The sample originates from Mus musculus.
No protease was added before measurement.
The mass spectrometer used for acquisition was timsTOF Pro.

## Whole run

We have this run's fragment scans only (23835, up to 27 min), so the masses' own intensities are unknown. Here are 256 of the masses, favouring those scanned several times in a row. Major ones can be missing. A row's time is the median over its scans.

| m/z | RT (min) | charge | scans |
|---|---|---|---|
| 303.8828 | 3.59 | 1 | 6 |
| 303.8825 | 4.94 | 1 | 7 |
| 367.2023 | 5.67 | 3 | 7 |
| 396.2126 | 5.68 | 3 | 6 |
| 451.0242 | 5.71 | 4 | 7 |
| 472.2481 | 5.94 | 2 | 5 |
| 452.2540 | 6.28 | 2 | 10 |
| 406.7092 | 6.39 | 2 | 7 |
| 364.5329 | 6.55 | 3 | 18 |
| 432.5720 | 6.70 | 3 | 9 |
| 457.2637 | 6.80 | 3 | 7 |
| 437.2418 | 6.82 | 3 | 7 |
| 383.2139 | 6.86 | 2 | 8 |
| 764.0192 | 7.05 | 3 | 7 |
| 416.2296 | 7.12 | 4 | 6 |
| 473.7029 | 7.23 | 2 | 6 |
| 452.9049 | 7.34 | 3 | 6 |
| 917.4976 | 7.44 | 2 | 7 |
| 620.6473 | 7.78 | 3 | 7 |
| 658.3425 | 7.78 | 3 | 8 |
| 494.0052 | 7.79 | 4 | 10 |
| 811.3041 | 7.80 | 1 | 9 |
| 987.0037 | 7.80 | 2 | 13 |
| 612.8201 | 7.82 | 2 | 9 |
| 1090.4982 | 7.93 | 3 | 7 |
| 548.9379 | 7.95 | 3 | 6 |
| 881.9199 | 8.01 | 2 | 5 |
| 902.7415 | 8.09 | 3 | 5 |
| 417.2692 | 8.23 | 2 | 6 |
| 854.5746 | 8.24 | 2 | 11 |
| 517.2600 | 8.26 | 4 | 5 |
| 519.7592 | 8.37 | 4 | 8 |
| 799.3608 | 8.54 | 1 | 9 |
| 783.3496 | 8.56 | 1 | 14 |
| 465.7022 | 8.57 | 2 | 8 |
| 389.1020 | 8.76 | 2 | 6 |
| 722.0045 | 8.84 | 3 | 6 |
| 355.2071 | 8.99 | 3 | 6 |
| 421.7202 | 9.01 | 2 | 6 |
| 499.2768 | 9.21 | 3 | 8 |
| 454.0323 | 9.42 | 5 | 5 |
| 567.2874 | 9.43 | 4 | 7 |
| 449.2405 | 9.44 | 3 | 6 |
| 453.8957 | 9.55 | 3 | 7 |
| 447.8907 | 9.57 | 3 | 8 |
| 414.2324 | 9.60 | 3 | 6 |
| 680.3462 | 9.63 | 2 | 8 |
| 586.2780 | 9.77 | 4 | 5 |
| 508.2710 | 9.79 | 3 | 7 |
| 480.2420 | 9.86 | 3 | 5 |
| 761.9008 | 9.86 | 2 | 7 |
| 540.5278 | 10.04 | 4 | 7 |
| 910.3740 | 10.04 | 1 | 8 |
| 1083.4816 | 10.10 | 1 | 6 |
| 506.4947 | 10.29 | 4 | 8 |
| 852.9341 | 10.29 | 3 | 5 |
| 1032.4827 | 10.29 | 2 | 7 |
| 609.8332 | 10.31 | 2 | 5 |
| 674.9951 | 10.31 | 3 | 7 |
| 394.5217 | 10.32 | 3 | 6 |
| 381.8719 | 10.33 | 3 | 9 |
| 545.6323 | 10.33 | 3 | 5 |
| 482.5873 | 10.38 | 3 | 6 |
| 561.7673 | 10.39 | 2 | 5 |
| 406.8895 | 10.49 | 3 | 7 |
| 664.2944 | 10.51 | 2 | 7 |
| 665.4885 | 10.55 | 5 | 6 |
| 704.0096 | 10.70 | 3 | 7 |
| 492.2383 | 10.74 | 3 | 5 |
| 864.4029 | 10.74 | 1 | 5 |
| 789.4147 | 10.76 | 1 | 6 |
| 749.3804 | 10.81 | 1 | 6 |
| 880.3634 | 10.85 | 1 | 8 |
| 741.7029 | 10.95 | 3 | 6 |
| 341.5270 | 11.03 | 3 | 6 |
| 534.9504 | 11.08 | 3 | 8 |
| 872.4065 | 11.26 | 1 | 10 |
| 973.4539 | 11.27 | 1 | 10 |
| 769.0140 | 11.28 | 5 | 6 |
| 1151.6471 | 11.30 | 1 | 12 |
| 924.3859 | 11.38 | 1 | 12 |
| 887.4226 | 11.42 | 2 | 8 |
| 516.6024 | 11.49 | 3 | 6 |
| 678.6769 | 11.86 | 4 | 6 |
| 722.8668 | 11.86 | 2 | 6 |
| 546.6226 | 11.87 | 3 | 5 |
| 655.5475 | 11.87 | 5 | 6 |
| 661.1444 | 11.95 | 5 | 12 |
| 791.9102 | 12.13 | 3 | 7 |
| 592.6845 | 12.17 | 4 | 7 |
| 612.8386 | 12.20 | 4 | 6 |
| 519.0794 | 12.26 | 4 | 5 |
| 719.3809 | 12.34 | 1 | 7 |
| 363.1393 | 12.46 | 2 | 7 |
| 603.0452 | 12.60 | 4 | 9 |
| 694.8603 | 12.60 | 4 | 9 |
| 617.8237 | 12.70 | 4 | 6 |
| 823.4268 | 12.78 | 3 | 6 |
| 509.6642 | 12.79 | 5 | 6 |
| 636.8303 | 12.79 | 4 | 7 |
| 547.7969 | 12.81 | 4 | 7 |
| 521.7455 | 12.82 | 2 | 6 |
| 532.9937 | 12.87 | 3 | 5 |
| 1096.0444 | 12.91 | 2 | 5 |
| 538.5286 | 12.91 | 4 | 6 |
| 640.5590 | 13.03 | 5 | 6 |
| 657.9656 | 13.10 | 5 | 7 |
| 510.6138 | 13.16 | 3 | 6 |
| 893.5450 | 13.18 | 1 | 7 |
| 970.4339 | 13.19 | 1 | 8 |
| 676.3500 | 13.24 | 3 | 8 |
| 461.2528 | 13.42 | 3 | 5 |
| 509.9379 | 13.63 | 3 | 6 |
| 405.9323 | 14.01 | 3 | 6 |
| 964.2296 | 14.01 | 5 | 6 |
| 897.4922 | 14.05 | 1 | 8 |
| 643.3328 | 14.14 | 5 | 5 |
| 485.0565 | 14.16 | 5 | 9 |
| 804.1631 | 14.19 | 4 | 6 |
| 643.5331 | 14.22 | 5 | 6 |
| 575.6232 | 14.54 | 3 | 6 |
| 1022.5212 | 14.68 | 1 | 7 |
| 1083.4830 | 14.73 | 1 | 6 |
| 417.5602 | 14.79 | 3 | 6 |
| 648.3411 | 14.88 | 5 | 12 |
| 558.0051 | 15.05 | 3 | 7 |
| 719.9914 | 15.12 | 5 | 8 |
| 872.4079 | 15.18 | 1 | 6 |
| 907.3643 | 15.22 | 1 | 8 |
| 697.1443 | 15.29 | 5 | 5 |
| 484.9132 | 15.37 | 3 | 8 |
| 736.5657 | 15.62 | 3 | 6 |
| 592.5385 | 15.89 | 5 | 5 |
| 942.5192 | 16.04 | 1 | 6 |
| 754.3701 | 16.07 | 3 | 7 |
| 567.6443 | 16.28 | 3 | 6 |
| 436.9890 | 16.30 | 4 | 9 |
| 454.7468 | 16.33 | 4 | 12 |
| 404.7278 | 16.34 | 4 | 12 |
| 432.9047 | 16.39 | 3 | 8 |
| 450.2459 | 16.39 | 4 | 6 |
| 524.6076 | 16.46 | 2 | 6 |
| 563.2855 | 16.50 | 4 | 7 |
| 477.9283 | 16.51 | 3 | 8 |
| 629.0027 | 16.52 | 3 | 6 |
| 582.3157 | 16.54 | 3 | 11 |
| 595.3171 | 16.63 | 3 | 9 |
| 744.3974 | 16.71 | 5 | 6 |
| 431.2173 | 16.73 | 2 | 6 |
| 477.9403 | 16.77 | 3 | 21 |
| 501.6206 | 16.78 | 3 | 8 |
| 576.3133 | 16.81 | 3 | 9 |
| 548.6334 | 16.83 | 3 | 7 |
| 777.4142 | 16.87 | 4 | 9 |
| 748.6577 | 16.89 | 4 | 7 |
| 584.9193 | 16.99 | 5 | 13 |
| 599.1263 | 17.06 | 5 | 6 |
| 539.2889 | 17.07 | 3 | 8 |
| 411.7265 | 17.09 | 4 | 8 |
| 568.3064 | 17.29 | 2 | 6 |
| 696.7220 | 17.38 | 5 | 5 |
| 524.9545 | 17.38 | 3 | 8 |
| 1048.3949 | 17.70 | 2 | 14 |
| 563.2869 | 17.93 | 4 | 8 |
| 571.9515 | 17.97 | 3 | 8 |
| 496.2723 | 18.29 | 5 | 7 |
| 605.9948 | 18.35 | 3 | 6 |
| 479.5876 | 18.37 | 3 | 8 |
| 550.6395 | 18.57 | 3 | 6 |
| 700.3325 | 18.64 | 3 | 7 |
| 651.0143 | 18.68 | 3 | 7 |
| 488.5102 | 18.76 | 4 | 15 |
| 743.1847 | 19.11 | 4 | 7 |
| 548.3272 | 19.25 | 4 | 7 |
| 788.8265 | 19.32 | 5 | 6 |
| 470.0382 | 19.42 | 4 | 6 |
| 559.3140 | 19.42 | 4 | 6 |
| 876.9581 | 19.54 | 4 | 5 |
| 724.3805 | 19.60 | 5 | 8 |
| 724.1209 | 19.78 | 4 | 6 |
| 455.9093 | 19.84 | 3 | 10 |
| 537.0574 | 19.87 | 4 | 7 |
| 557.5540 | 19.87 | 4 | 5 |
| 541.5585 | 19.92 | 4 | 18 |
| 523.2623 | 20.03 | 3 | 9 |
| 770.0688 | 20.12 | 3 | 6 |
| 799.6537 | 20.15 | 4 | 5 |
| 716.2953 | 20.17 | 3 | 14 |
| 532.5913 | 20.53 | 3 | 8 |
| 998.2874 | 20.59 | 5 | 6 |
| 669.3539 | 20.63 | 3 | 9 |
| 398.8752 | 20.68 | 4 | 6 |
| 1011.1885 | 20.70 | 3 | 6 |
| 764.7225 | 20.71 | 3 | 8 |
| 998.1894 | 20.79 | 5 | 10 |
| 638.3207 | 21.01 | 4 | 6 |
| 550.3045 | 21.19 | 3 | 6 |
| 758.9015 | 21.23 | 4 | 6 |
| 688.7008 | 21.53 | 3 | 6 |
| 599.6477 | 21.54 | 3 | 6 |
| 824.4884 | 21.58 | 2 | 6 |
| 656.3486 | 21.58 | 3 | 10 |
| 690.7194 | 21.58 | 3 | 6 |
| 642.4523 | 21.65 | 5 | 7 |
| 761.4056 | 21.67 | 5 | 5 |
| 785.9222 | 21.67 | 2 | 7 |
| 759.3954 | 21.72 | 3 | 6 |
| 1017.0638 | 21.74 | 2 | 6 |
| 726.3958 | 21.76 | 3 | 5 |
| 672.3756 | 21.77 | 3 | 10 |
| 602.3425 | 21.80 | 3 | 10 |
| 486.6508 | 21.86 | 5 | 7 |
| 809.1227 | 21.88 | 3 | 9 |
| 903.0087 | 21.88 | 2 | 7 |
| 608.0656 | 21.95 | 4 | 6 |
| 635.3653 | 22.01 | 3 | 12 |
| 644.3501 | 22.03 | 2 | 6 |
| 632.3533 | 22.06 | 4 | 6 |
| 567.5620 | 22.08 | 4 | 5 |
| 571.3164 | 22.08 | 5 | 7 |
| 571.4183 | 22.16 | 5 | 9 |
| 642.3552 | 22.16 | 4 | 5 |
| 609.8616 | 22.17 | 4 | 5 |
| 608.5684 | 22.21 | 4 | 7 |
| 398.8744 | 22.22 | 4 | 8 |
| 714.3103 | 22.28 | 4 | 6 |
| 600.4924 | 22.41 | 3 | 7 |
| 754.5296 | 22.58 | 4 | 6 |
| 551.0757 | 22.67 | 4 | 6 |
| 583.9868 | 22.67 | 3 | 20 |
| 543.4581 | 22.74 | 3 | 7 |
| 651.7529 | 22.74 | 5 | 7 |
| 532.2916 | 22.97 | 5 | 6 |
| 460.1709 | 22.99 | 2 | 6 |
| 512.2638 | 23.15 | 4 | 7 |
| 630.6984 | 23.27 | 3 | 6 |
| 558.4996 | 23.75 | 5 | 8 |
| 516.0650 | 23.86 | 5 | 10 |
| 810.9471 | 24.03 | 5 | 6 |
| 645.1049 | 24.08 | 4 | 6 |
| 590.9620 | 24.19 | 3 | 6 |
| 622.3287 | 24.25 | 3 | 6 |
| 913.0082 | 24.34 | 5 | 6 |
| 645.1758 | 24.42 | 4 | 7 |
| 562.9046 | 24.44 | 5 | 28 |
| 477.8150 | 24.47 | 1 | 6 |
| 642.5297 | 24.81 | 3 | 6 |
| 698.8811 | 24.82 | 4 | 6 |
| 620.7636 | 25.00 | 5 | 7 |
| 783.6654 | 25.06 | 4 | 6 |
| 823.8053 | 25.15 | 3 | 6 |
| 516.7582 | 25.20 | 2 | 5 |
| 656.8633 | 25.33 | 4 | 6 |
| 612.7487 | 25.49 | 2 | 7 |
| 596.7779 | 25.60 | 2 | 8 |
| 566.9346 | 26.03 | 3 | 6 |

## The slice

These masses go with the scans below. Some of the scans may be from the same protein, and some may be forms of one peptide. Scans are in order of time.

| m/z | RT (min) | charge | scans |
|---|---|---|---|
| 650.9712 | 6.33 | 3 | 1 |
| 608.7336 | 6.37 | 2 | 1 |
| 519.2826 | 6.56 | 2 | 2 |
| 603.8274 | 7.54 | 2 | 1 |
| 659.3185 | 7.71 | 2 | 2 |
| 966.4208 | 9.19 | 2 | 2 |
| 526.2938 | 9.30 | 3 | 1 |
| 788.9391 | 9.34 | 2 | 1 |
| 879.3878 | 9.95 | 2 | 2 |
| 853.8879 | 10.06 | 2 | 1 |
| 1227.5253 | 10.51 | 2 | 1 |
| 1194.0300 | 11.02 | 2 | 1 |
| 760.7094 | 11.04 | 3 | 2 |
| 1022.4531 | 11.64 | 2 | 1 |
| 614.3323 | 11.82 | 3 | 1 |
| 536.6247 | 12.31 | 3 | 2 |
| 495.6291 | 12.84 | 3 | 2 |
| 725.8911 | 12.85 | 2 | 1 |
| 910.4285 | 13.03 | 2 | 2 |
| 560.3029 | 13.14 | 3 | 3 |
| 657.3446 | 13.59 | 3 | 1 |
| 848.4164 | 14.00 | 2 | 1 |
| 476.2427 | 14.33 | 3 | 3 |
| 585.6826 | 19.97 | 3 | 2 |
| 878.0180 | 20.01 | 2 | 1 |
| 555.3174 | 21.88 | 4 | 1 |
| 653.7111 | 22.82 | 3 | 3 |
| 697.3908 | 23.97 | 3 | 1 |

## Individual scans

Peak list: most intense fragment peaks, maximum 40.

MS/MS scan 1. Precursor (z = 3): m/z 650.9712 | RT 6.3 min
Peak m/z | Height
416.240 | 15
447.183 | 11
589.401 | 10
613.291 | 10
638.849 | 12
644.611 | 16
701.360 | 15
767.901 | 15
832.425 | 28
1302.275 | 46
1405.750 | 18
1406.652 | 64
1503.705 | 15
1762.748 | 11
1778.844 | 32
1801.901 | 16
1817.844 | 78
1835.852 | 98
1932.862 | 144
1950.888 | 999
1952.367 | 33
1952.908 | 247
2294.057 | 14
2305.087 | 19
Annotation:
- 447.18: y4
- 416.24: y7^2+ +KKK
- 767.90: y14^2+
- 832.43: y15^2+ +E
- 1778.84: y16 +D
- 1835.85: y17 +G
- 1817.84: b17
- 1950.89: prec
Ranking:
1) DGDEKTGNSESKKKPCLD, probable, 90%
Source protein: Microtubule-associated protein 4 (Map4, P27546)

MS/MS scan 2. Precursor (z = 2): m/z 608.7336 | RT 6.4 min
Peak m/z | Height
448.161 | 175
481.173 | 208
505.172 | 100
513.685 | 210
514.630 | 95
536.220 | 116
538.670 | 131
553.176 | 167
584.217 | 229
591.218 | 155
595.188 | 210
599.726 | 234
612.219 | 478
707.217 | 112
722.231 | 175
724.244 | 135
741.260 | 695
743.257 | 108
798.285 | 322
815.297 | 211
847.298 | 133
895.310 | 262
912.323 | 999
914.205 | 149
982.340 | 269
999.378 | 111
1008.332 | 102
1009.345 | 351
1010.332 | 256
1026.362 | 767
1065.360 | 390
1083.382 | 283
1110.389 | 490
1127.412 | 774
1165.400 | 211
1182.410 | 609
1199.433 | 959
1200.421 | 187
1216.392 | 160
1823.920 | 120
Annotation:
- 481.17: b5
- 612.22: b6 +M
- 741.26: b7 +E
- 798.29: b8 +G
- 912.32: b9 +N
- 1026.36: b10 +N
- 513.69: b10^2+
- 1127.41: b11 +T
- 595.19: b6-17
- 724.24: b7-17
- 895.31: b9-17
- 1009.35: b10-17
- 505.17: b10-17^2+
- 1110.39: b11-17
- 599.73: prec-18^2+
Ranking:
1) NGDHGMEGNNTA, secure, 99%
Source protein: Microtubule-associated protein 4 (Map4, P27546)

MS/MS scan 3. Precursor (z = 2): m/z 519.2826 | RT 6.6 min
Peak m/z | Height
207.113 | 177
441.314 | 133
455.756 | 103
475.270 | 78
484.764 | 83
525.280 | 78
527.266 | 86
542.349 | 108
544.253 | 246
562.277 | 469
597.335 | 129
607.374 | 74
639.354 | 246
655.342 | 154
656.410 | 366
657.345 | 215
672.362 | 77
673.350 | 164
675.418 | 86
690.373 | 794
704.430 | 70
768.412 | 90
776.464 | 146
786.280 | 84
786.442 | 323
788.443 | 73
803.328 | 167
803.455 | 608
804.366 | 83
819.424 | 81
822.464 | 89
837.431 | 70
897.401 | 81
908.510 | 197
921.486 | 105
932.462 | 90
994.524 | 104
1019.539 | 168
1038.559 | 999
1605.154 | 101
Annotation:
- 562.28: y5
- 690.37: y6 +K
- 803.46: y7 +L
- 675.42: b6
- 776.46: b7 +T
- 672.36: y6-18
- 673.35: y6-17
- 786.44: y7-17
- 207.11: a2
- 441.31: LKKA internal
Ranking:
1) AYLKKATNE, secure, 99%
Source protein: Cytochrome c, somatic (Cycs, P62897)

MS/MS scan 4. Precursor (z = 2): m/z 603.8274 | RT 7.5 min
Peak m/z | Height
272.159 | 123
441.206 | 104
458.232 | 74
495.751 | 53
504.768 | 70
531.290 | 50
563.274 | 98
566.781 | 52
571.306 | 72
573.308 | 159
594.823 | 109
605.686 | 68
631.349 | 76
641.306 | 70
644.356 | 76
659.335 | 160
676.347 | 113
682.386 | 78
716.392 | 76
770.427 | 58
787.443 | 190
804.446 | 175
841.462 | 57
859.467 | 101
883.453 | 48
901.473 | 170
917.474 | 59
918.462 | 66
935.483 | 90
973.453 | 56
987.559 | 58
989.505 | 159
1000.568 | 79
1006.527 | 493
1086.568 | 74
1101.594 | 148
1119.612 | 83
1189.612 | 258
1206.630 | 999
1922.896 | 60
Annotation:
- 563.27: y5
- 676.35: y6 +I
- 804.45: y7 +K
- 935.48: y8 +M
- 1006.53: y9 +A
- 272.16: b3 +TVA
- 531.29: b5 +MK
- 859.47: b8 +ISQ
- 987.56: b9 +K
- 1101.59: b10 +N
- 458.23: y4-18
- 659.34: y6-17
- 917.47: y8-18
- 918.46: y8-17
- 989.51: y9-17
- 841.46: b8-18
- 594.82: prec-18^2+
Ranking:
1) TVAMKISQKNS, secure, 99%
Source protein: Aldehyde dehydrogenase 1A1 (Aldh1a1, P24549)

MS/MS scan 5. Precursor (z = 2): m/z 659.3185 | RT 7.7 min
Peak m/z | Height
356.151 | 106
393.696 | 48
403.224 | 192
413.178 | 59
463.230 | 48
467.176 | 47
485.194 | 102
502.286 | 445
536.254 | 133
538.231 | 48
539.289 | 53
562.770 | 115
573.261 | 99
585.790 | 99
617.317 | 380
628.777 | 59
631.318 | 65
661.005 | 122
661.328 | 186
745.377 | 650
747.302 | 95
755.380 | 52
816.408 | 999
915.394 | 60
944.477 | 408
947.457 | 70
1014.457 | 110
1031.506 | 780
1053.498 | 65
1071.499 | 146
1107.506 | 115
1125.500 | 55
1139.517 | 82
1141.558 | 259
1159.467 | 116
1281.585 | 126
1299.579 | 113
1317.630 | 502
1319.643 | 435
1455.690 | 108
Annotation:
- 403.22: y3 +RVE
- 502.29: y4 +V
- 617.32: y5 +D
- 745.38: y6 +Q
- 816.41: y7 +A
- 944.48: y8 +Q
- 1031.51: y9 +S
- 573.26: b6
- 915.39: b9 +QDV
- 1071.50: b10 +R
- 536.25: b10^2+
- 585.79: b11^2+ +V
- 1014.46: y9-17
- 1141.56: y10-18
- 356.15: b4-18
- 485.19: b5-17
- 1053.50: b10-18
- 1317.63: prec
Ranking:
1) ASQSQAQDVRVE, secure, 99%
Source protein: Isocitrate dehydrogenase [NAD] subunit, mitochondrial (Idh3b, Q91VA7)

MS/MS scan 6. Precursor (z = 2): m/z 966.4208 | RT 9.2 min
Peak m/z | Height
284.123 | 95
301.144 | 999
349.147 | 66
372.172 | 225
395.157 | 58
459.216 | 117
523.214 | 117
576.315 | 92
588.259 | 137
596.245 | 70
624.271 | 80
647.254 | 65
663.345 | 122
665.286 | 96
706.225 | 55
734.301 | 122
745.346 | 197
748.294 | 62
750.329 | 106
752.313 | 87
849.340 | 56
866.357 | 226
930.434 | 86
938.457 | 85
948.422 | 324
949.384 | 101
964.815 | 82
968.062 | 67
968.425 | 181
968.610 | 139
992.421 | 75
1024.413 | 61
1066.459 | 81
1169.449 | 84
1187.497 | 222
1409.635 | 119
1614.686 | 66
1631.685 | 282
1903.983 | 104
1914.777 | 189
Annotation:
- 459.22: y5
- 745.35: y8 +GTQ
- 1066.46: y11 +TGY
- 1409.64: y14 +TQN
- 395.16: b4
- 523.21: b5 +Q
- 624.27: b6 +T
- 752.31: b7 +Q
- 866.36: b8 +N
- 1024.41: b10 +TG
- 1187.50: b11 +Y
- 1631.69: b16
- 284.12: y3-17
- 948.42: y10-17
- 734.30: b7-18
- 849.34: b8-17
- 949.38: b9-18
- 1614.69: b16-17
- 349.15: YGQ internal
Ranking:
1) SSYGQTQNTGYGTQSAPQG, secure, 99%
Source protein: RNA-binding protein FUS (Fus, P56959)

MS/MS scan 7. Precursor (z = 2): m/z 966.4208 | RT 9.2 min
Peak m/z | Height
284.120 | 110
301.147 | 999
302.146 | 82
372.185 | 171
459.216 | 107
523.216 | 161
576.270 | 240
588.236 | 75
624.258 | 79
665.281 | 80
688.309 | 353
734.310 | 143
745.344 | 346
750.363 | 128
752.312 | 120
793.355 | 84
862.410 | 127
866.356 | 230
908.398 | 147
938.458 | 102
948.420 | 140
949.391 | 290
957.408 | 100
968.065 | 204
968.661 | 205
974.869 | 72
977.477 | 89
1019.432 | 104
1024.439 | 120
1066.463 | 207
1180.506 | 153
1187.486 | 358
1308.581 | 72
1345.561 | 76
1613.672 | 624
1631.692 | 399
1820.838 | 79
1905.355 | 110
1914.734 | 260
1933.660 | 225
The same precursor as scan 6 and at about the same time. The peaks in common include scan 6's b6, b7, b8, b11, b16, y5, y8 and y11.
Annotation:
- 301.15: y3 +PQG
- 372.19: y4 +A
- 459.22: y5 +S
- 688.31: y7 +TQ
- 745.34: y8 +G
- 908.40: y9 +Y
- 1066.46: y11 +TG
- 1180.51: y12 +N
- 1308.58: y13 +Q
- 523.22: b5
- 624.26: b6 +T
- 752.31: b7 +Q
- 866.36: b8 +N
- 1024.44: b10 +TG
- 1187.49: b11 +Y
- 1345.56: b13 +GT
- 1631.69: b16 +QSA
- 284.12: y3-17
- 948.42: y10-17
- 734.31: b7-18
- 949.39: b9-18
- 1613.67: b16-18
- 957.41: prec-18^2+
Ranking:
1) SSYGQTQNTGYGTQSAPQG, secure, 99%
Source protein: RNA-binding protein FUS (Fus, P56959)

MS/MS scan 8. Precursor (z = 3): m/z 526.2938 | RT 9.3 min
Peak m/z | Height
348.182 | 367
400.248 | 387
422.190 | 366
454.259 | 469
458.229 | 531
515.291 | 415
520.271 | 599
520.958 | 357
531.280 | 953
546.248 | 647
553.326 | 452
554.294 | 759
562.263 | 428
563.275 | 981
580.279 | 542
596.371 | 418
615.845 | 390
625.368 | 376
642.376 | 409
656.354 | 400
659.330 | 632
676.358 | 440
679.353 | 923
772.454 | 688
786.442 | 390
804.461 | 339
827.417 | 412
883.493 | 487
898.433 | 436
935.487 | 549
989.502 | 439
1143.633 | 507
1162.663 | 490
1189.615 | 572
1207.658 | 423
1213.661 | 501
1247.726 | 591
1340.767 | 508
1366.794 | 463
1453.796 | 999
Compared with scan 4, this peptide measures about 370.22 Da heavier. Shared peaks include scan 4's y5, y6, y7 and y8. Shifted by that mass: scan 4's b3 to 642.38 (b6 here).
Annotation:
- 348.18: y3 +KNS
- 563.28: y5 +SQ
- 676.36: y6 +I
- 804.46: y7 +K
- 935.49: y8 +M
- 642.38: b6
- 458.23: y4-18
- 546.25: y5-17
- 659.33: y6-17
- 786.44: y7-18
- 989.50: y9-17
- 1189.62: y11-17
- 454.26: b4-18
- 553.33: b5-18
- 883.49: b8-18
- 1340.77: b12-17
- 1453.80: b13-18
Ranking:
1) ELKTVAMKISQKNS, probable, 90%
Source protein: Aldehyde dehydrogenase 1A1 (Aldh1a1, P24549)

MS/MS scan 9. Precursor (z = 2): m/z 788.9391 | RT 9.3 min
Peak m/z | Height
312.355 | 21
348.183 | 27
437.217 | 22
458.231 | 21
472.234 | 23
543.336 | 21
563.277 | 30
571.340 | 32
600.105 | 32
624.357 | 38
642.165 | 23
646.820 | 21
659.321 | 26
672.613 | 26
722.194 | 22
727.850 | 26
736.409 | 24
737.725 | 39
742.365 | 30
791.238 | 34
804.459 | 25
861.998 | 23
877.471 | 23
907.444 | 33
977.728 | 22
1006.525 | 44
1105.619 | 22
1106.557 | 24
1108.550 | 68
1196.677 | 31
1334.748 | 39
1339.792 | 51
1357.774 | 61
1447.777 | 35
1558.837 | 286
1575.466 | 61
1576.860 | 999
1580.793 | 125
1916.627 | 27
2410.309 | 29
Same neutral mass as scan 8, at another charge and at about the same time. Recurring here: that scan's y3, y5 and y7.
Annotation:
- 348.18: y3 +KNS
- 563.28: y5 +SQ
- 804.46: y7 +KI
- 1006.53: y9 +AM
- 1105.62: y10 +V
- 1334.75: y12 +KT
- 571.34: b5
- 1357.77: b12
- 736.41: b13^2+ +N
- 458.23: y4-18
- 659.32: y6-17
- 624.36: b6-18
- 1339.79: b12-18
- 1576.86: prec
Ranking:
1) ELKTVAMKISQKNS, probable, 90%
Source protein: Aldehyde dehydrogenase 1A1 (Aldh1a1, P24549)

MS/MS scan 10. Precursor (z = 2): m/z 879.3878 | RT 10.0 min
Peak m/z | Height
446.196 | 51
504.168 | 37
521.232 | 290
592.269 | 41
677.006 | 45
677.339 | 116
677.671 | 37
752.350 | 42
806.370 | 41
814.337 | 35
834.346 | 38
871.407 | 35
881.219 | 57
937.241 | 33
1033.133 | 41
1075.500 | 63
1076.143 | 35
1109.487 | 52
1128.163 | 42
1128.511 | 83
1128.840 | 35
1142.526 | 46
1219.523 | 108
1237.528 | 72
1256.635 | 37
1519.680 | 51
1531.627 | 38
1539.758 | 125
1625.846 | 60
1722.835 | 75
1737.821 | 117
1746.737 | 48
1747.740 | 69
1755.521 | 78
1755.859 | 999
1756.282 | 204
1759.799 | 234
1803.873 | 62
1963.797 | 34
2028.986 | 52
Annotation:
- 521.23: y5
- 592.27: y6 +A
- 1128.51: y11
- 1237.53: b12
- 1519.68: b15 +PQG
- 1219.52: b12-18
Ranking:
1) QTQNTGYGTQSAPQGYG, probable, 90%
Source protein: RNA-binding protein FUS (Fus, P56959)

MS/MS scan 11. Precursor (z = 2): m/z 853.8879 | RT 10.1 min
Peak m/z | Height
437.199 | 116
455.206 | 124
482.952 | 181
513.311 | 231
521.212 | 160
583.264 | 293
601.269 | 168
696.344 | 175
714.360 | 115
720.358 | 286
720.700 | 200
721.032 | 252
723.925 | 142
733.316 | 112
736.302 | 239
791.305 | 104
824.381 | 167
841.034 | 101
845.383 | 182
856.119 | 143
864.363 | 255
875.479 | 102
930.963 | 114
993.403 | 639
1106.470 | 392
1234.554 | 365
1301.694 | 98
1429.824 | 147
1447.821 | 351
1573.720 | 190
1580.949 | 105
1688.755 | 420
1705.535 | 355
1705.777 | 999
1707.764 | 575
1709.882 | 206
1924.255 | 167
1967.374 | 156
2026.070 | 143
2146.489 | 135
Annotation:
- 521.21: y5
- 736.30: y7 +NT
- 864.36: y8 +Q
- 993.40: y9 +E
- 1234.55: y11 +QL
- 714.36: b6
- 1573.72: b14
- 455.21: b4-18
- 583.26: b5-18
- 696.34: b6-18
Ranking:
1) EITEQLEQNTSKGDD, probable, 90%
Source protein: Protein OSCP1 (Oscp1, Q8BHW2)

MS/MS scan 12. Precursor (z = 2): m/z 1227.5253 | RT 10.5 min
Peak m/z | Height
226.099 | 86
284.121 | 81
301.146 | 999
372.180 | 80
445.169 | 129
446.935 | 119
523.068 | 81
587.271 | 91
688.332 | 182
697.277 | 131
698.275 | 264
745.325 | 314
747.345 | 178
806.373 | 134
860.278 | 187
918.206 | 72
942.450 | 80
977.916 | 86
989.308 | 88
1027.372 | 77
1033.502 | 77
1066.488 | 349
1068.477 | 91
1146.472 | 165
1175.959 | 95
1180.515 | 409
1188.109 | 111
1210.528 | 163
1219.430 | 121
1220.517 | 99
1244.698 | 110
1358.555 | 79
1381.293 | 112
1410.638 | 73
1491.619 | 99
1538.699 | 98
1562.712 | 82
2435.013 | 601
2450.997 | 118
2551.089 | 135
Relative to scan 7, the neutral mass is about 522.21 Da heavier. Shared peaks include that scan's y3 and y12. Moved by the same mass: that scan's b6 to 1146.47 (b11 here).
Annotation:
- 301.15: y3 +PQG
- 587.27: y6 +QSA
- 688.33: y7 +T
- 1066.49: y11
- 1180.52: y12 +N
- 697.28: b7
- 1146.47: b11
- 284.12: y3-17
Ranking:
1) QSSYGSSYGQTQNTGYGTQSAPQG, probable, 90%
Source protein: RNA-binding protein FUS (Fus, P56959)

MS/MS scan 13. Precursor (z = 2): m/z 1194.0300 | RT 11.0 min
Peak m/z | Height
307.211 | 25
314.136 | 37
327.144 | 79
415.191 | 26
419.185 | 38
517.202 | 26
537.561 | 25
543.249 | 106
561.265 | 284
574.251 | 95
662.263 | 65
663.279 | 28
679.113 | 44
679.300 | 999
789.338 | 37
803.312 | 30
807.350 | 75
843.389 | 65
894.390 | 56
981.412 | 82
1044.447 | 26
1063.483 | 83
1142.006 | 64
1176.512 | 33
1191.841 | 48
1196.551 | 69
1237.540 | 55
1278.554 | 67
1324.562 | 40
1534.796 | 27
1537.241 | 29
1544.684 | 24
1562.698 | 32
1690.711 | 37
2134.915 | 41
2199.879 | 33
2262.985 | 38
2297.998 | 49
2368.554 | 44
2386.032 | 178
Annotation:
- 419.19: y4
- 679.30: y6 +PY
- 807.35: y7 +Q
- 894.39: y8 +S
- 981.41: y9 +S
- 1237.54: y11 +QQ
- 1324.56: y12 +S
- 1544.68: y14 +GY
- 561.27: b5
- 843.39: b8 +PGQ
- 1063.48: b10 +GY
- 1278.55: b12 +SQ
- 662.26: y6-17
- 789.34: y7-18
- 2134.92: y20-18
- 2298.00: y21-18
- 415.19: b4-18
- 543.25: b5-18
- 1562.70: b15-18
- 1690.71: b16-18
Ranking:
1) AYPTQPGQGYSQQSSQPYGQQS, probable, 90%
Source protein: RNA-binding protein FUS (Fus, P56959)

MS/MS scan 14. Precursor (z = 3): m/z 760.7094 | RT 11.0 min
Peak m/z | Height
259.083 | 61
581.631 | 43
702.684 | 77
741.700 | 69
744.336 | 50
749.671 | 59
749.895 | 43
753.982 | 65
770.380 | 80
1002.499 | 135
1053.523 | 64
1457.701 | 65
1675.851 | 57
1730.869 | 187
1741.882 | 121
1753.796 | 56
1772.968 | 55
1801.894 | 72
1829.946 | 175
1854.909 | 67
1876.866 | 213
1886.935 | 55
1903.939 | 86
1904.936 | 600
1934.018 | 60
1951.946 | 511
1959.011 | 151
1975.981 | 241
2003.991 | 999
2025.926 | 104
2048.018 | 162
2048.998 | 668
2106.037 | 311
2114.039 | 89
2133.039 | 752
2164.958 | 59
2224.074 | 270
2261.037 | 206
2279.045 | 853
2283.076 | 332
Annotation:
- 770.38: y14^2+
- 1854.91: y17 +TTI
- 1951.95: y18 +P
- 2049.00: y19 +P
- 2106.04: y20 +G
- 1053.52: y20^2+
- 702.68: y20^3+
- 1741.88: b18
- 1904.94: b19 +Y
- 2003.99: b20 +V
- 1002.50: b20^2+
- 2133.04: b21 +E
- 1886.94: b19-18
Ranking:
1) SSGPPTTIPRSRSGVSSSYVEE, probable, 90%
Source protein: 2-oxoglutarate dehydrogenase-like, mitochondrial (Ogdhl, E9Q7L0)

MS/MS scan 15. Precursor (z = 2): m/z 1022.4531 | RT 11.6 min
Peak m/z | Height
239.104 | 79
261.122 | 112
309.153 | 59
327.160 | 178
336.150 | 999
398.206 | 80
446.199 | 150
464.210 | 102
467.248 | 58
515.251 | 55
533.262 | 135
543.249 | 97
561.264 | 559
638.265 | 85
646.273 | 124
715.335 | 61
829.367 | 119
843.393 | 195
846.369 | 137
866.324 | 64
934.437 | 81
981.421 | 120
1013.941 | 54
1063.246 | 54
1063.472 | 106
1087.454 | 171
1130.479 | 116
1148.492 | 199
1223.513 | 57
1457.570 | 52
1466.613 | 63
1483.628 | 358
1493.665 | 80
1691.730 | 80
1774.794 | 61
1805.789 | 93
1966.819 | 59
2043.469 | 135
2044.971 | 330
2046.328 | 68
Against scan 13, this peptide measures about 343.15 Da lighter. The peaks in common include that scan's b5, b8 and b10. Moved by the same mass: that scan's y6 to 336.15 (y3 here), y9 to 638.27 (y6 here), y12 to 981.42 (y9 here).
Annotation:
- 239.10: y2 +YG
- 336.15: y3 +P
- 464.21: y4 +Q
- 638.27: y6 +SS
- 981.42: y9 +SQQ
- 1483.63: y14
- 561.26: b5
- 715.34: b7 +PG
- 843.39: b8 +Q
- 1063.47: b10 +GY
- 1493.67: b14
- 1805.79: b17 +SQP
- 446.20: y4-18
- 1466.61: y14-17
- 543.25: b5-18
- 1691.73: b16-17
- 1013.94: prec-17^2+
- 261.12: YP internal
Ranking:
1) AYPTQPGQGYSQQSSQPYG, probable, 90%
Source protein: RNA-binding protein FUS (Fus, P56959)

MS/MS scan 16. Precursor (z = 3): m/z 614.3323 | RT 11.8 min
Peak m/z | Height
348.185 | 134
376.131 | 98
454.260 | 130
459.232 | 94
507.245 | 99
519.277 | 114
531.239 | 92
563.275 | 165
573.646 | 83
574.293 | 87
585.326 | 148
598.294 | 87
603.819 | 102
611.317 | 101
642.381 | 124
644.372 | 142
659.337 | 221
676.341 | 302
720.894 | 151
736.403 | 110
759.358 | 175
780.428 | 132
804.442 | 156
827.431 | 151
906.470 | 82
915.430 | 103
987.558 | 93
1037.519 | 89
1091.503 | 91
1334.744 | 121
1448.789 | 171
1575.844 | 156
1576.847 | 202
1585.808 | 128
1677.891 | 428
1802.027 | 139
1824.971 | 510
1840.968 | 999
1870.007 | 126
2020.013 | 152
Relative to scan 9, this peptide measures about 264.11 Da heavier. The peaks in common include scan 9's y3, y5, y7 and y12.
Annotation:
- 348.19: y3 +KNS
- 563.28: y5 +SQ
- 804.44: y7 +KI
- 603.82: y11^2+
- 1334.74: y12 +K
- 1576.85: y14 +EL
- 1677.89: y15 +T
- 507.25: b4
- 906.47: b8
- 1037.52: b9 +M
- 519.28: b9^2+
- 659.34: y6-17
- 780.43: y14-17^2+
- 1840.97: prec
Ranking:
1) YTELKTVAMKISQKNS, probable, 90%
Source protein: Aldehyde dehydrogenase 1A1 (Aldh1a1, P24549)

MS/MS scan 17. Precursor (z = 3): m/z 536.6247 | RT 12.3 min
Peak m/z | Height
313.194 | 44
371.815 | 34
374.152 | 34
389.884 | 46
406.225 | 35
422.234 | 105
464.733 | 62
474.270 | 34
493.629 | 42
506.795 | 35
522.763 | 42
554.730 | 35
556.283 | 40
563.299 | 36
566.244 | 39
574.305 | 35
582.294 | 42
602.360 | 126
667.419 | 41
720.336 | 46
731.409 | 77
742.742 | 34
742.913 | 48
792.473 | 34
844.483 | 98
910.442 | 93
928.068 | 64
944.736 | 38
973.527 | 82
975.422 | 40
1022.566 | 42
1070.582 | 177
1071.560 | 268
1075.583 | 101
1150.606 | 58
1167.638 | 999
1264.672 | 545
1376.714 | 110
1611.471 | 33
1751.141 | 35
Annotation:
- 602.36: y5
- 731.41: y6 +E
- 844.48: y7 +I
- 973.53: y8 +E
- 1070.58: y9 +P
- 1167.64: y10 +P
- 1264.67: y11 +P
- 422.23: y11^3+
- 1150.61: y10-17
- 1376.71: y12-17
Ranking:
1) LTEPPPEIEGEIKR, secure, 99%
Source protein: Microtubule-associated protein 4 (Map4, P27546)

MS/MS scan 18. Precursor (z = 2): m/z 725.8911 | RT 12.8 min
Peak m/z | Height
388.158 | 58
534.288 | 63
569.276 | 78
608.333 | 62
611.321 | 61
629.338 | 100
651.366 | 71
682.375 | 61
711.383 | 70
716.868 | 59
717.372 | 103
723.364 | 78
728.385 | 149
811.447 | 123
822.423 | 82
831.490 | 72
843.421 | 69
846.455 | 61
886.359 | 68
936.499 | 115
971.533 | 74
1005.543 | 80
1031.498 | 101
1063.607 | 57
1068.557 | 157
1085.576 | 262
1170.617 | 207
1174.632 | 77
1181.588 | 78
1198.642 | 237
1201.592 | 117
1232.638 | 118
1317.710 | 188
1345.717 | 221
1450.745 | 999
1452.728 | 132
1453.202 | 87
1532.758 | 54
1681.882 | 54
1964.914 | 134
Annotation:
- 608.33: y5
- 723.36: y6 +D
- 822.42: y7 +V
- 1063.61: y9 +KL
- 388.16: b3 +MQQ
- 629.34: b5 +KL
- 843.42: b7 +VD
- 971.53: b8 +K
- 1085.58: b9 +N
- 1198.64: b10 +I
- 1345.72: b11 +F
- 1174.63: y10-17
- 651.37: y11-18^2+
- 611.32: b5-18
- 711.38: b6-17
- 1068.56: b9-17
- 534.29: b9-18^2+
- 716.87: prec-18^2+
- 717.37: prec-17^2+
Ranking:
1) MQQKLVDKNIFS, secure, 99%
Source protein: Cathepsin D (Ctsd, P18242)

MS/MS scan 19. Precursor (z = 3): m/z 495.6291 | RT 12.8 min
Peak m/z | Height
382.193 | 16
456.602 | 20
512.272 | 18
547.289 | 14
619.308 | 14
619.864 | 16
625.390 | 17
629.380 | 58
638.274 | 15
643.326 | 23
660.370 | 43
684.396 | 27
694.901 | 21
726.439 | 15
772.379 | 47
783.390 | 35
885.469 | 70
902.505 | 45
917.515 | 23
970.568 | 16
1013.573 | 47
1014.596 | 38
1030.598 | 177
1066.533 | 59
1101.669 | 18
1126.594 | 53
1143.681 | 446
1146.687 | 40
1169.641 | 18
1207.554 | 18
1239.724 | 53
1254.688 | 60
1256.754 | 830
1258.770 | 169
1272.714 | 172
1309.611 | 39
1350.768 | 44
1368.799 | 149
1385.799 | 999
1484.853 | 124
Annotation:
- 660.37: y5
- 902.51: y7 +IE
- 1030.60: y8 +K
- 1143.68: y9 +L
- 1256.75: y10 +L
- 1385.80: y11 +E
- 772.38: y6-17
- 885.47: y7-17
- 1013.57: y8-17
- 1239.72: y10-17
- 1368.80: y11-17
- 684.40: y11-18^2+
Ranking:
1) VELLKIERRSEL, secure, 99%
Source protein: Peptidyl-prolyl cis-trans isomerase FKBP2 (Fkbp2, P45878)

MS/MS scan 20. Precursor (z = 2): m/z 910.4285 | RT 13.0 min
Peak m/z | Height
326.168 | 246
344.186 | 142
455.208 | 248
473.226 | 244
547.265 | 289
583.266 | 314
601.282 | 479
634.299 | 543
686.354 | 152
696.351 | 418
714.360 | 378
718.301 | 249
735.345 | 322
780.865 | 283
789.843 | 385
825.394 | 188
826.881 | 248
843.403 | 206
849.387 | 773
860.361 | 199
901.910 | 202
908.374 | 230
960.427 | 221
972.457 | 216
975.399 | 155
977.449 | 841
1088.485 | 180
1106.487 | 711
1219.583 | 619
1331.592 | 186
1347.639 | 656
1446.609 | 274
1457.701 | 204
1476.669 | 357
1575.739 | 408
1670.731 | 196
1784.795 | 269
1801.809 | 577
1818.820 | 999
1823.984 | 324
Relative to scan 11, the neutral mass is about 113.08 Da heavier. The peaks in common include scan 11's b6. Moved by the same mass: scan 11's y5 to 634.30 (y6 here), y7 to 849.39 (y8 here), y8 to 977.45 (y9 here), y9 to 1106.49 (y10 here), y11 to 1347.64 (y12 here).
Annotation:
- 547.27: y5
- 634.30: y6 +S
- 735.35: y7 +T
- 849.39: y8 +N
- 977.45: y9 +Q
- 1106.49: y10 +E
- 1219.58: y11 +L
- 1347.64: y12 +Q
- 1476.67: y13 +E
- 473.23: b4
- 601.28: b5 +Q
- 714.36: b6 +L
- 843.40: b7 +E
- 960.43: y9-17
- 1088.49: y10-18
- 326.17: b3-18
- 455.21: b4-18
- 583.27: b5-18
- 696.35: b6-18
- 825.39: b7-18
- 1670.73: b15-18
- 901.91: prec-17^2+
Ranking:
1) EITEQLEQNTSKGDDL, secure, 99%
Source protein: Protein OSCP1 (Oscp1, Q8BHW2)

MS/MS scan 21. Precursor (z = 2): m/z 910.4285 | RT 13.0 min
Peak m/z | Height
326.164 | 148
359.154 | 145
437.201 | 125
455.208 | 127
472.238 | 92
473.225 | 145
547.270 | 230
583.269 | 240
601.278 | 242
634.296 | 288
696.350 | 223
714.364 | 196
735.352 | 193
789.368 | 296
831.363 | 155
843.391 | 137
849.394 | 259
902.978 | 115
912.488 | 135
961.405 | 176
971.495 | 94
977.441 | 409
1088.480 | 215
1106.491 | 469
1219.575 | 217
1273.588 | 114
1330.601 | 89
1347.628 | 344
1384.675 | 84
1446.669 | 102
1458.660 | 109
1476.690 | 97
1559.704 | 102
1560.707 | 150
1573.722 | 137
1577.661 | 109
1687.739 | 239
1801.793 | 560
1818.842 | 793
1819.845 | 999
The same precursor as scan 20 and at about the same time. Recurring here: scan 20's y6, y7, y8, y9, y10, y11, y12 and y13.
Annotation:
- 547.27: y5
- 634.30: y6 +S
- 735.35: y7 +T
- 849.39: y8 +N
- 977.44: y9 +Q
- 1106.49: y10 +E
- 1219.58: y11 +L
- 1347.63: y12 +Q
- 1476.69: y13 +E
- 789.37: y14^2+ +T
- 473.23: b4
- 601.28: b5 +Q
- 714.36: b6 +L
- 1273.59: b11
- 1573.72: b14 +KGD
- 1088.48: y10-18
- 1330.60: y12-17
- 1458.66: y13-18
- 1559.70: y14-18
- 1560.71: y14-17
- 455.21: b4-18
- 583.27: b5-18
- 696.35: b6-18
- 1384.68: b12-17
- 1819.85: prec
- 359.15: TEQ internal
- 472.24: ITEQ internal
Ranking:
1) EITEQLEQNTSKGDDL, secure, 99%
Source protein: Protein OSCP1 (Oscp1, Q8BHW2)

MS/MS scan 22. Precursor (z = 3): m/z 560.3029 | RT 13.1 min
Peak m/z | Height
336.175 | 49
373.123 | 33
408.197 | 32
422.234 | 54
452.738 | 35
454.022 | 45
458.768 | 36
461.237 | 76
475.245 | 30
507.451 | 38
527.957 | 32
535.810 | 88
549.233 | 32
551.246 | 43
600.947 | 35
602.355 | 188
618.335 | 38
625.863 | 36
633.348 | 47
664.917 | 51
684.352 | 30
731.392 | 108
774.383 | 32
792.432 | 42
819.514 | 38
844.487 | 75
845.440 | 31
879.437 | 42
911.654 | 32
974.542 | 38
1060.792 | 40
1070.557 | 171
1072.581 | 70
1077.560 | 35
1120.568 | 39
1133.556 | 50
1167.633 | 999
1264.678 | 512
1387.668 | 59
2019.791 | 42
Compared with scan 17, this peptide measures about 71.03 Da heavier. The peaks in common include scan 17's y5, y6, y7, y10 and y11.
Annotation:
- 602.36: y5
- 731.39: y6 +E
- 844.49: y7 +I
- 1070.56: y9 +PE
- 1167.63: y10 +P
- 1264.68: y11 +P
- 1077.56: b10
Ranking:
1) ALTEPPPEIEGEIKR, probable, 90%
Source protein: Microtubule-associated protein 4 (Map4, P27546)

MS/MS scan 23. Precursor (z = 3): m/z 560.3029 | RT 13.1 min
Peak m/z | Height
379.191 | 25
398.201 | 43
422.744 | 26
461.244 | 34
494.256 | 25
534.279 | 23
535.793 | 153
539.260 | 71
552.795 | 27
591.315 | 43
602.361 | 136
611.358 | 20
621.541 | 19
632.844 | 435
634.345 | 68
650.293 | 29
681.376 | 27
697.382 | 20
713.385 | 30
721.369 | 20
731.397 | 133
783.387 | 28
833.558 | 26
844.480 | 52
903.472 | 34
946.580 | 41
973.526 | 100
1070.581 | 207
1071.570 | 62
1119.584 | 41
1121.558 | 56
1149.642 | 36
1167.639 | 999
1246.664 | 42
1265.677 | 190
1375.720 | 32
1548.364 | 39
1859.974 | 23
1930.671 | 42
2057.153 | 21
The same precursor as scan 22 and at about the same time. The peaks in common include scan 22's y5, y6, y7, y9 and y10.
Annotation:
- 602.36: y5
- 731.40: y6 +E
- 844.48: y7 +I
- 422.74: y7^2+
- 973.53: y8 +E
- 1070.58: y9 +P
- 535.79: y9^2+
- 1167.64: y10 +P
- 632.84: y11^2+ +P
- 697.38: y12^2+ +E
- 713.39: y6-18
- 1149.64: y10-18
- 1246.66: y11-18
- 1375.72: y12-18
- 494.26: b5-18
- 591.32: b6-18
Ranking:
1) ALTEPPPEIEGEIKR, secure, 99%
Source protein: Microtubule-associated protein 4 (Map4, P27546)

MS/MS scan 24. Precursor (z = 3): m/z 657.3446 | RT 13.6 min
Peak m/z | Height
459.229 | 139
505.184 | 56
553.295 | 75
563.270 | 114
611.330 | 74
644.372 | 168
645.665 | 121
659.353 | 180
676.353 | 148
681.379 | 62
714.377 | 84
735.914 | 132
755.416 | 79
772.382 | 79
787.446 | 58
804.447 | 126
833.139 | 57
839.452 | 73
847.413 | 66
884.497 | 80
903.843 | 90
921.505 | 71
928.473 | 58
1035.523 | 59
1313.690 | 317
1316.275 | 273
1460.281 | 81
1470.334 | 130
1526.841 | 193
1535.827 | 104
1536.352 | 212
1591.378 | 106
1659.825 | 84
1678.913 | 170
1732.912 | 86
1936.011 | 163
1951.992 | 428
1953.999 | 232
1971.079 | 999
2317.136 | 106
Compared with scan 16, this peptide measures about 129.04 Da heavier. The peaks in common include that scan's y5 and y7. Shifted by that mass: scan 16's b8 to 1035.52 (b9 here).
Annotation:
- 563.27: y5
- 676.35: y6 +I
- 804.45: y7 +K
- 553.30: y10^2+ +VAM
- 839.45: y15^2+
- 1035.52: b9
- 659.35: y12-17^2+
- 505.18: b4-18
- 847.41: b7-18
- 1732.91: b15-18
Ranking:
1) EYTELKTVAMKISQKNS, probable, 90%
Source protein: Aldehyde dehydrogenase 1A1 (Aldh1a1, P24549)

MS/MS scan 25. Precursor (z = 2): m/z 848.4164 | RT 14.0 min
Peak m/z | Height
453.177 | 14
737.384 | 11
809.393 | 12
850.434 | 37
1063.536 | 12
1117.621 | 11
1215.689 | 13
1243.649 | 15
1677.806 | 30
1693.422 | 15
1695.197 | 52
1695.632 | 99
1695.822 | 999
Annotation:
- 453.18: y4
- 809.39: y7 +RTV
- 1243.65: b12
- 1695.82: prec
Ranking:
1) IAVGCATRDRTVPFCS, uncertain, 60%
Source protein: Transketolase (Tkt, P40142), if the peptide is right

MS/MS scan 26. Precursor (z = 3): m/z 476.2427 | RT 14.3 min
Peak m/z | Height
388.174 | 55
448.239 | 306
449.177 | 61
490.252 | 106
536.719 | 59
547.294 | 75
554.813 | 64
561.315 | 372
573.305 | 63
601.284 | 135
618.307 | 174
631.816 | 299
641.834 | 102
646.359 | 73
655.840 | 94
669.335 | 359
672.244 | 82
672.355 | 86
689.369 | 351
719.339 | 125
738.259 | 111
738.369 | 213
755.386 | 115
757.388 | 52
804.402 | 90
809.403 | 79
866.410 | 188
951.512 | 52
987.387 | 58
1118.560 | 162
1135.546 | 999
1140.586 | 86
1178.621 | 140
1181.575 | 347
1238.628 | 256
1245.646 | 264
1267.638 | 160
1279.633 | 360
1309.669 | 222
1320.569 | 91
Annotation:
- 448.24: y4
- 561.32: y5 +I
- 689.37: y6 +Q
- 804.40: y7 +D
- 1178.62: y10 +RAF
- 1279.63: y11 +T
- 738.37: b6
- 866.41: b7 +Q
- 490.25: b8^2+ +I
- 669.34: b11^2+ +RMA
- 672.36: y6-17
- 631.82: y11-17^2+
- 1118.56: b9-17
Ranking:
1) FTRAFDQIRMAA, secure, 99%
Source protein: Transketolase (Tkt, P40142)

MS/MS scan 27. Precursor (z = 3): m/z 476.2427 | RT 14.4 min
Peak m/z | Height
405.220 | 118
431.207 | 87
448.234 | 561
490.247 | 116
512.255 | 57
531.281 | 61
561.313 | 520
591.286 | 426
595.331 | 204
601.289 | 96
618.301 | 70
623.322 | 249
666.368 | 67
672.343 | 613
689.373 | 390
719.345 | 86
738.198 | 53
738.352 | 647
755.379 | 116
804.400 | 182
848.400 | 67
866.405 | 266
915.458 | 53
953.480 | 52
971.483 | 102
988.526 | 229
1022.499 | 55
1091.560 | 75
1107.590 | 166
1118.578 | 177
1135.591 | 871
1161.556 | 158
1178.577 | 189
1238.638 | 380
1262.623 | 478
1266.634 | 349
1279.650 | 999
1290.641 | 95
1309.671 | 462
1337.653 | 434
Same precursor as scan 26 and at about the same time. Recurring here: that scan's b6, b7, b8^2+, y4, y5, y6, y7 and y11.
Annotation:
- 448.23: y4
- 561.31: y5 +I
- 689.37: y6 +Q
- 804.40: y7 +D
- 1022.50: y9 +AF
- 1178.58: y10 +R
- 1279.65: y11 +T
- 405.22: b3 +FTR
- 623.32: b5 +AF
- 738.35: b6 +D
- 866.41: b7 +Q
- 490.25: b8^2+ +I
- 1135.59: b9 +R
- 1266.63: b10 +M
- 1337.65: b11 +A
- 431.21: y4-17
- 672.34: y6-17
- 1161.56: y10-17
- 1262.62: y11-17
- 848.40: b7-18
- 1118.58: b9-17
- 595.33: a5
- 1107.59: a9
- 1238.64: a10
- 1309.67: a11
Ranking:
1) FTRAFDQIRMAA, secure, 99%
Source protein: Transketolase (Tkt, P40142)

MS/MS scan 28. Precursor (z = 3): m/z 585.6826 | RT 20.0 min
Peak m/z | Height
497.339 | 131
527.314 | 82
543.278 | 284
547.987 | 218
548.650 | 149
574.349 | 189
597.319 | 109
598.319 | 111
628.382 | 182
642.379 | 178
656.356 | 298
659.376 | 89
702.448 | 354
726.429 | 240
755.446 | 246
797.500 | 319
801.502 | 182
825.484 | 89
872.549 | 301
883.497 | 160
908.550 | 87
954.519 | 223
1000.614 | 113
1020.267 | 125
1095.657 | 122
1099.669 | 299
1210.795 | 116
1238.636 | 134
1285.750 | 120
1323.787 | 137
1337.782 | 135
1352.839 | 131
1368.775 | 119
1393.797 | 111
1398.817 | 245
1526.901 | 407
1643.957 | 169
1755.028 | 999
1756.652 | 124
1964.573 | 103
Annotation:
- 574.35: y6
- 702.45: y7 +K
- 801.50: y8 +V
- 872.55: y9 +A
- 1000.61: y10 +Q
- 1099.67: y11 +V
- 1398.82: y14 +DAI
- 1526.90: y15 +K
- 547.99: y16^3+ +D
- 543.28: b5
- 656.36: b6 +I
- 883.50: b8 +VQ
- 954.52: b9 +A
- 755.45: y15-17^2+
- 1755.03: prec
Ranking:
1) IDKDAIVQAVKGLVTKG, secure, 99%
Source protein: Transketolase (Tkt, P40142)

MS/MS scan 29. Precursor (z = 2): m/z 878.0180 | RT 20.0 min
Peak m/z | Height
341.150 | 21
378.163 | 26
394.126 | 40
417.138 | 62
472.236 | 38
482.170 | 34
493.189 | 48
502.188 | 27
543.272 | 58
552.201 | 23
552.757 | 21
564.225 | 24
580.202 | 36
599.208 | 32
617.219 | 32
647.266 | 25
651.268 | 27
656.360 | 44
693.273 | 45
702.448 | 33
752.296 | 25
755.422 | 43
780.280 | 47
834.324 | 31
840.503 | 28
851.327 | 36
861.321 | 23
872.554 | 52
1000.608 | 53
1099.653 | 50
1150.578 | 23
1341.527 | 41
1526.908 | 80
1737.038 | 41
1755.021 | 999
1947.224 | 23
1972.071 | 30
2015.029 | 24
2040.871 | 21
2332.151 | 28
Same neutral mass as scan 28, at another charge and at about the same time. The peaks in common include that scan's b5, b6, y7, y9, y10 and y15.
Annotation:
- 702.45: y7
- 872.55: y9 +AV
- 1000.61: y10 +Q
- 1526.91: y15
- 472.24: b4
- 543.27: b5 +A
- 656.36: b6 +I
- 755.42: b7 +V
- 840.50: b16^2+
- 1755.02: prec
Ranking:
1) IDKDAIVQAVKGLVTKG, secure, 99%
Source protein: Transketolase (Tkt, P40142)

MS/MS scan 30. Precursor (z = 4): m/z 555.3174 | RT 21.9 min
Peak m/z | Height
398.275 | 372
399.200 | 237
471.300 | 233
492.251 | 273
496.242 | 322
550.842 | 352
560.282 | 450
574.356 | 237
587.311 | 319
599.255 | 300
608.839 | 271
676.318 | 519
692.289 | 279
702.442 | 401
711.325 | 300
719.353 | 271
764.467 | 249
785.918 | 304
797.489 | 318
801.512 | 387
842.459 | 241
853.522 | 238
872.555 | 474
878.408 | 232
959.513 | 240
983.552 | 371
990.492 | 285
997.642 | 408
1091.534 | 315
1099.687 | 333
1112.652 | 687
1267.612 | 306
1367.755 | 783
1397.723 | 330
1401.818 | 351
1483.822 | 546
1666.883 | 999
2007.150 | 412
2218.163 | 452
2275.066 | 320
Relative to scan 28, this peptide measures about 463.21 Da heavier. Shared peaks include scan 28's y6, y7, y8, y9 and y11.
Annotation:
- 574.36: y6
- 702.44: y7 +K
- 801.51: y8 +V
- 872.56: y9 +A
- 1099.69: y11 +VQ
- 560.28: b5-17
- 842.46: b16-18^2+
Ranking:
1) KMFGIDKDAIVQAVKGLVTKG, probable, 90%
Source protein: Transketolase (Tkt, P40142)

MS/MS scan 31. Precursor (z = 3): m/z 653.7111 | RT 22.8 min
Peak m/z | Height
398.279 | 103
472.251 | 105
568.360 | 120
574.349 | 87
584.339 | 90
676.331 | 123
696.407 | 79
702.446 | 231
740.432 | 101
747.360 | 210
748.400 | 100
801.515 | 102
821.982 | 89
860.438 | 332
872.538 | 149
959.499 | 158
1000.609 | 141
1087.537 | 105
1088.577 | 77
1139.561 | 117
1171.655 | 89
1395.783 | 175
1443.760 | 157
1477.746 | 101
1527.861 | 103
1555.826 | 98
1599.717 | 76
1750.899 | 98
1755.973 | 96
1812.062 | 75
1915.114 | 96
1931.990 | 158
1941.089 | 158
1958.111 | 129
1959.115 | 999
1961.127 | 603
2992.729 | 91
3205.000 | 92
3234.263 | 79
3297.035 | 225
Against scan 28, the neutral mass is about 204.09 Da heavier. The peaks in common include scan 28's y6, y7, y8, y9 and y10. Shifted by that mass: that scan's b5 to 747.36 (b7 here), b6 to 860.44 (b8 here).
Annotation:
- 574.35: y6
- 702.45: y7 +K
- 801.52: y8 +V
- 872.54: y9 +A
- 1000.61: y10 +Q
- 1812.06: y18
- 676.33: b6
- 747.36: b7 +A
- 860.44: b8 +I
- 959.50: b9 +V
- 1755.97: b17
- 1959.12: prec
Ranking:
1) FGIDKDAIVQAVKGLVTKG, secure, 99%
Source protein: Transketolase (Tkt, P40142)

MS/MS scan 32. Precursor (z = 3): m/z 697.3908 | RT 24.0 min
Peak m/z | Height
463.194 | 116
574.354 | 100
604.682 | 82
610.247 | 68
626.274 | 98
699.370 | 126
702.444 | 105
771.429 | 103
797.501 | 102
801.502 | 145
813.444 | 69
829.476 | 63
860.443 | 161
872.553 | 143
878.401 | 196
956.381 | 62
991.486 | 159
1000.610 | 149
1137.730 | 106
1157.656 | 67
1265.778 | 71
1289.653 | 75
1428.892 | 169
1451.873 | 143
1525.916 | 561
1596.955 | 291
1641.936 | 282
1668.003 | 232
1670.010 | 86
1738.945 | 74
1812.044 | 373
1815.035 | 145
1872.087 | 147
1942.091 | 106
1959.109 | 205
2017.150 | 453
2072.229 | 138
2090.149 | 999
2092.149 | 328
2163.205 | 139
Against scan 30, this peptide measures about 128.09 Da lighter. Shared peaks include scan 30's y6, y7, y8 and y9.
Annotation:
- 574.35: y6
- 702.44: y7 +K
- 801.50: y8 +V
- 872.55: y9 +A
- 1000.61: y10 +Q
- 1641.94: y16
- 1812.04: y18 +GI
- 1959.11: y19 +F
- 878.40: b8
- 991.49: b9 +I
- 1289.65: b12 +VQA
- 1265.78: y13-18
- 1942.09: y19-17
- 2090.15: prec
Ranking:
1) MFGIDKDAIVQAVKGLVTKG, secure, 99%
Source protein: Transketolase (Tkt, P40142)
Probable co-eluting peptide: MMTVYFGSGFAAPFFIVRHQLLKK/4 at m/z 697.88, with y13 1596.96, y14 1668.00, y16 1872.09, y19 2163.21

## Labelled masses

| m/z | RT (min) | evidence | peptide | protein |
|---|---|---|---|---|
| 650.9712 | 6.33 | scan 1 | DGDEKTGNSESKKKPCLD | Map4 |
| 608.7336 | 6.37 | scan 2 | NGDHGMEGNNTA | Map4 |
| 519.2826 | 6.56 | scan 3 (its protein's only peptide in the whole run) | AYLKKATNE | Cycs (rests on one peptide) |
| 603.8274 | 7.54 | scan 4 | TVAMKISQKNS | Aldh1a1 |
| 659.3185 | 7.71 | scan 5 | ASQSQAQDVRVE | Idh3b |
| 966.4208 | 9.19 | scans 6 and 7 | SSYGQTQNTGYGTQSAPQG | Fus |
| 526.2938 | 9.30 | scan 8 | ELKTVAMKISQKNS | Aldh1a1 |
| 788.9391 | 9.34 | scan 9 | ELKTVAMKISQKNS | Aldh1a1 |
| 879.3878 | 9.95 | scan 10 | QTQNTGYGTQSAPQGYG | Fus |
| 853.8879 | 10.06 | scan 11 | EITEQLEQNTSKGDD | Oscp1 |
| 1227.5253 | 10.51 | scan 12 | QSSYGSSYGQTQNTGYGTQSAPQG | Fus |
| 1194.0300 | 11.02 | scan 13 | AYPTQPGQGYSQQSSQPYGQQS | Fus |
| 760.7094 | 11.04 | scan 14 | SSGPPTTIPRSRSGVSSSYVEE | Ogdhl |
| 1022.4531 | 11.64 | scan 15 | AYPTQPGQGYSQQSSQPYG | Fus |
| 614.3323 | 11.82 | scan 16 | YTELKTVAMKISQKNS | Aldh1a1 |
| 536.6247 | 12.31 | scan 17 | LTEPPPEIEGEIKR | Map4 |
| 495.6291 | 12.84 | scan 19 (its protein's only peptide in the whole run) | VELLKIERRSEL | Fkbp2 (rests on one peptide) |
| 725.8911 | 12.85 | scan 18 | MQQKLVDKNIFS | Ctsd |
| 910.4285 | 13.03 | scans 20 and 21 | EITEQLEQNTSKGDDL | Oscp1 |
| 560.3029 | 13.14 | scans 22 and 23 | ALTEPPPEIEGEIKR | Map4 |
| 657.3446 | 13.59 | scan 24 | EYTELKTVAMKISQKNS | Aldh1a1 |
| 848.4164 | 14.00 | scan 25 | IAVGCATRDRTVPFCS (uncertain) | Tkt, if the peptide is right |
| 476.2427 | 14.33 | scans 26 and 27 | FTRAFDQIRMAA | Tkt |
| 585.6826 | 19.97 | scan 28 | IDKDAIVQAVKGLVTKG | Tkt |
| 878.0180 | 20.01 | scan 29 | IDKDAIVQAVKGLVTKG | Tkt |
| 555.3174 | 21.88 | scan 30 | KMFGIDKDAIVQAVKGLVTKG | Tkt |
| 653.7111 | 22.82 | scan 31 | FGIDKDAIVQAVKGLVTKG | Tkt |
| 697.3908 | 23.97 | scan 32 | MFGIDKDAIVQAVKGLVTKG | Tkt |

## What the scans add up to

- Scans 1, 2, 17, 22 and 23: 4 peptides of Microtubule-associated protein 4 (Map4, P27546). These scans cover residues 9-23, 52-69 and 86-97 of its 1125 residues.
- Scans 4, 8, 9, 16 and 24: 4 peptides of Aldehyde dehydrogenase 1A1 (Aldh1a1, P24549). These scans cover residues 485-501 of its 501 residues.
- Scans 6, 7, 10, 12, 13 and 15: 5 peptides of RNA-binding protein FUS (Fus, P56959). These scans cover residues 16-37 and 52-77 of its 518 residues.
- Scans 11, 20 and 21: 2 peptides of Protein OSCP1 (Oscp1, Q8BHW2). These scans cover residues 357-372 of its 379 residues.
- Scans 26, 27, 28, 29, 30, 31 and 32: 5 peptides of Transketolase (Tkt, P40142). These scans cover residues 393-404 and 603-623 of its 623 residues. Scan 25 may belong here too.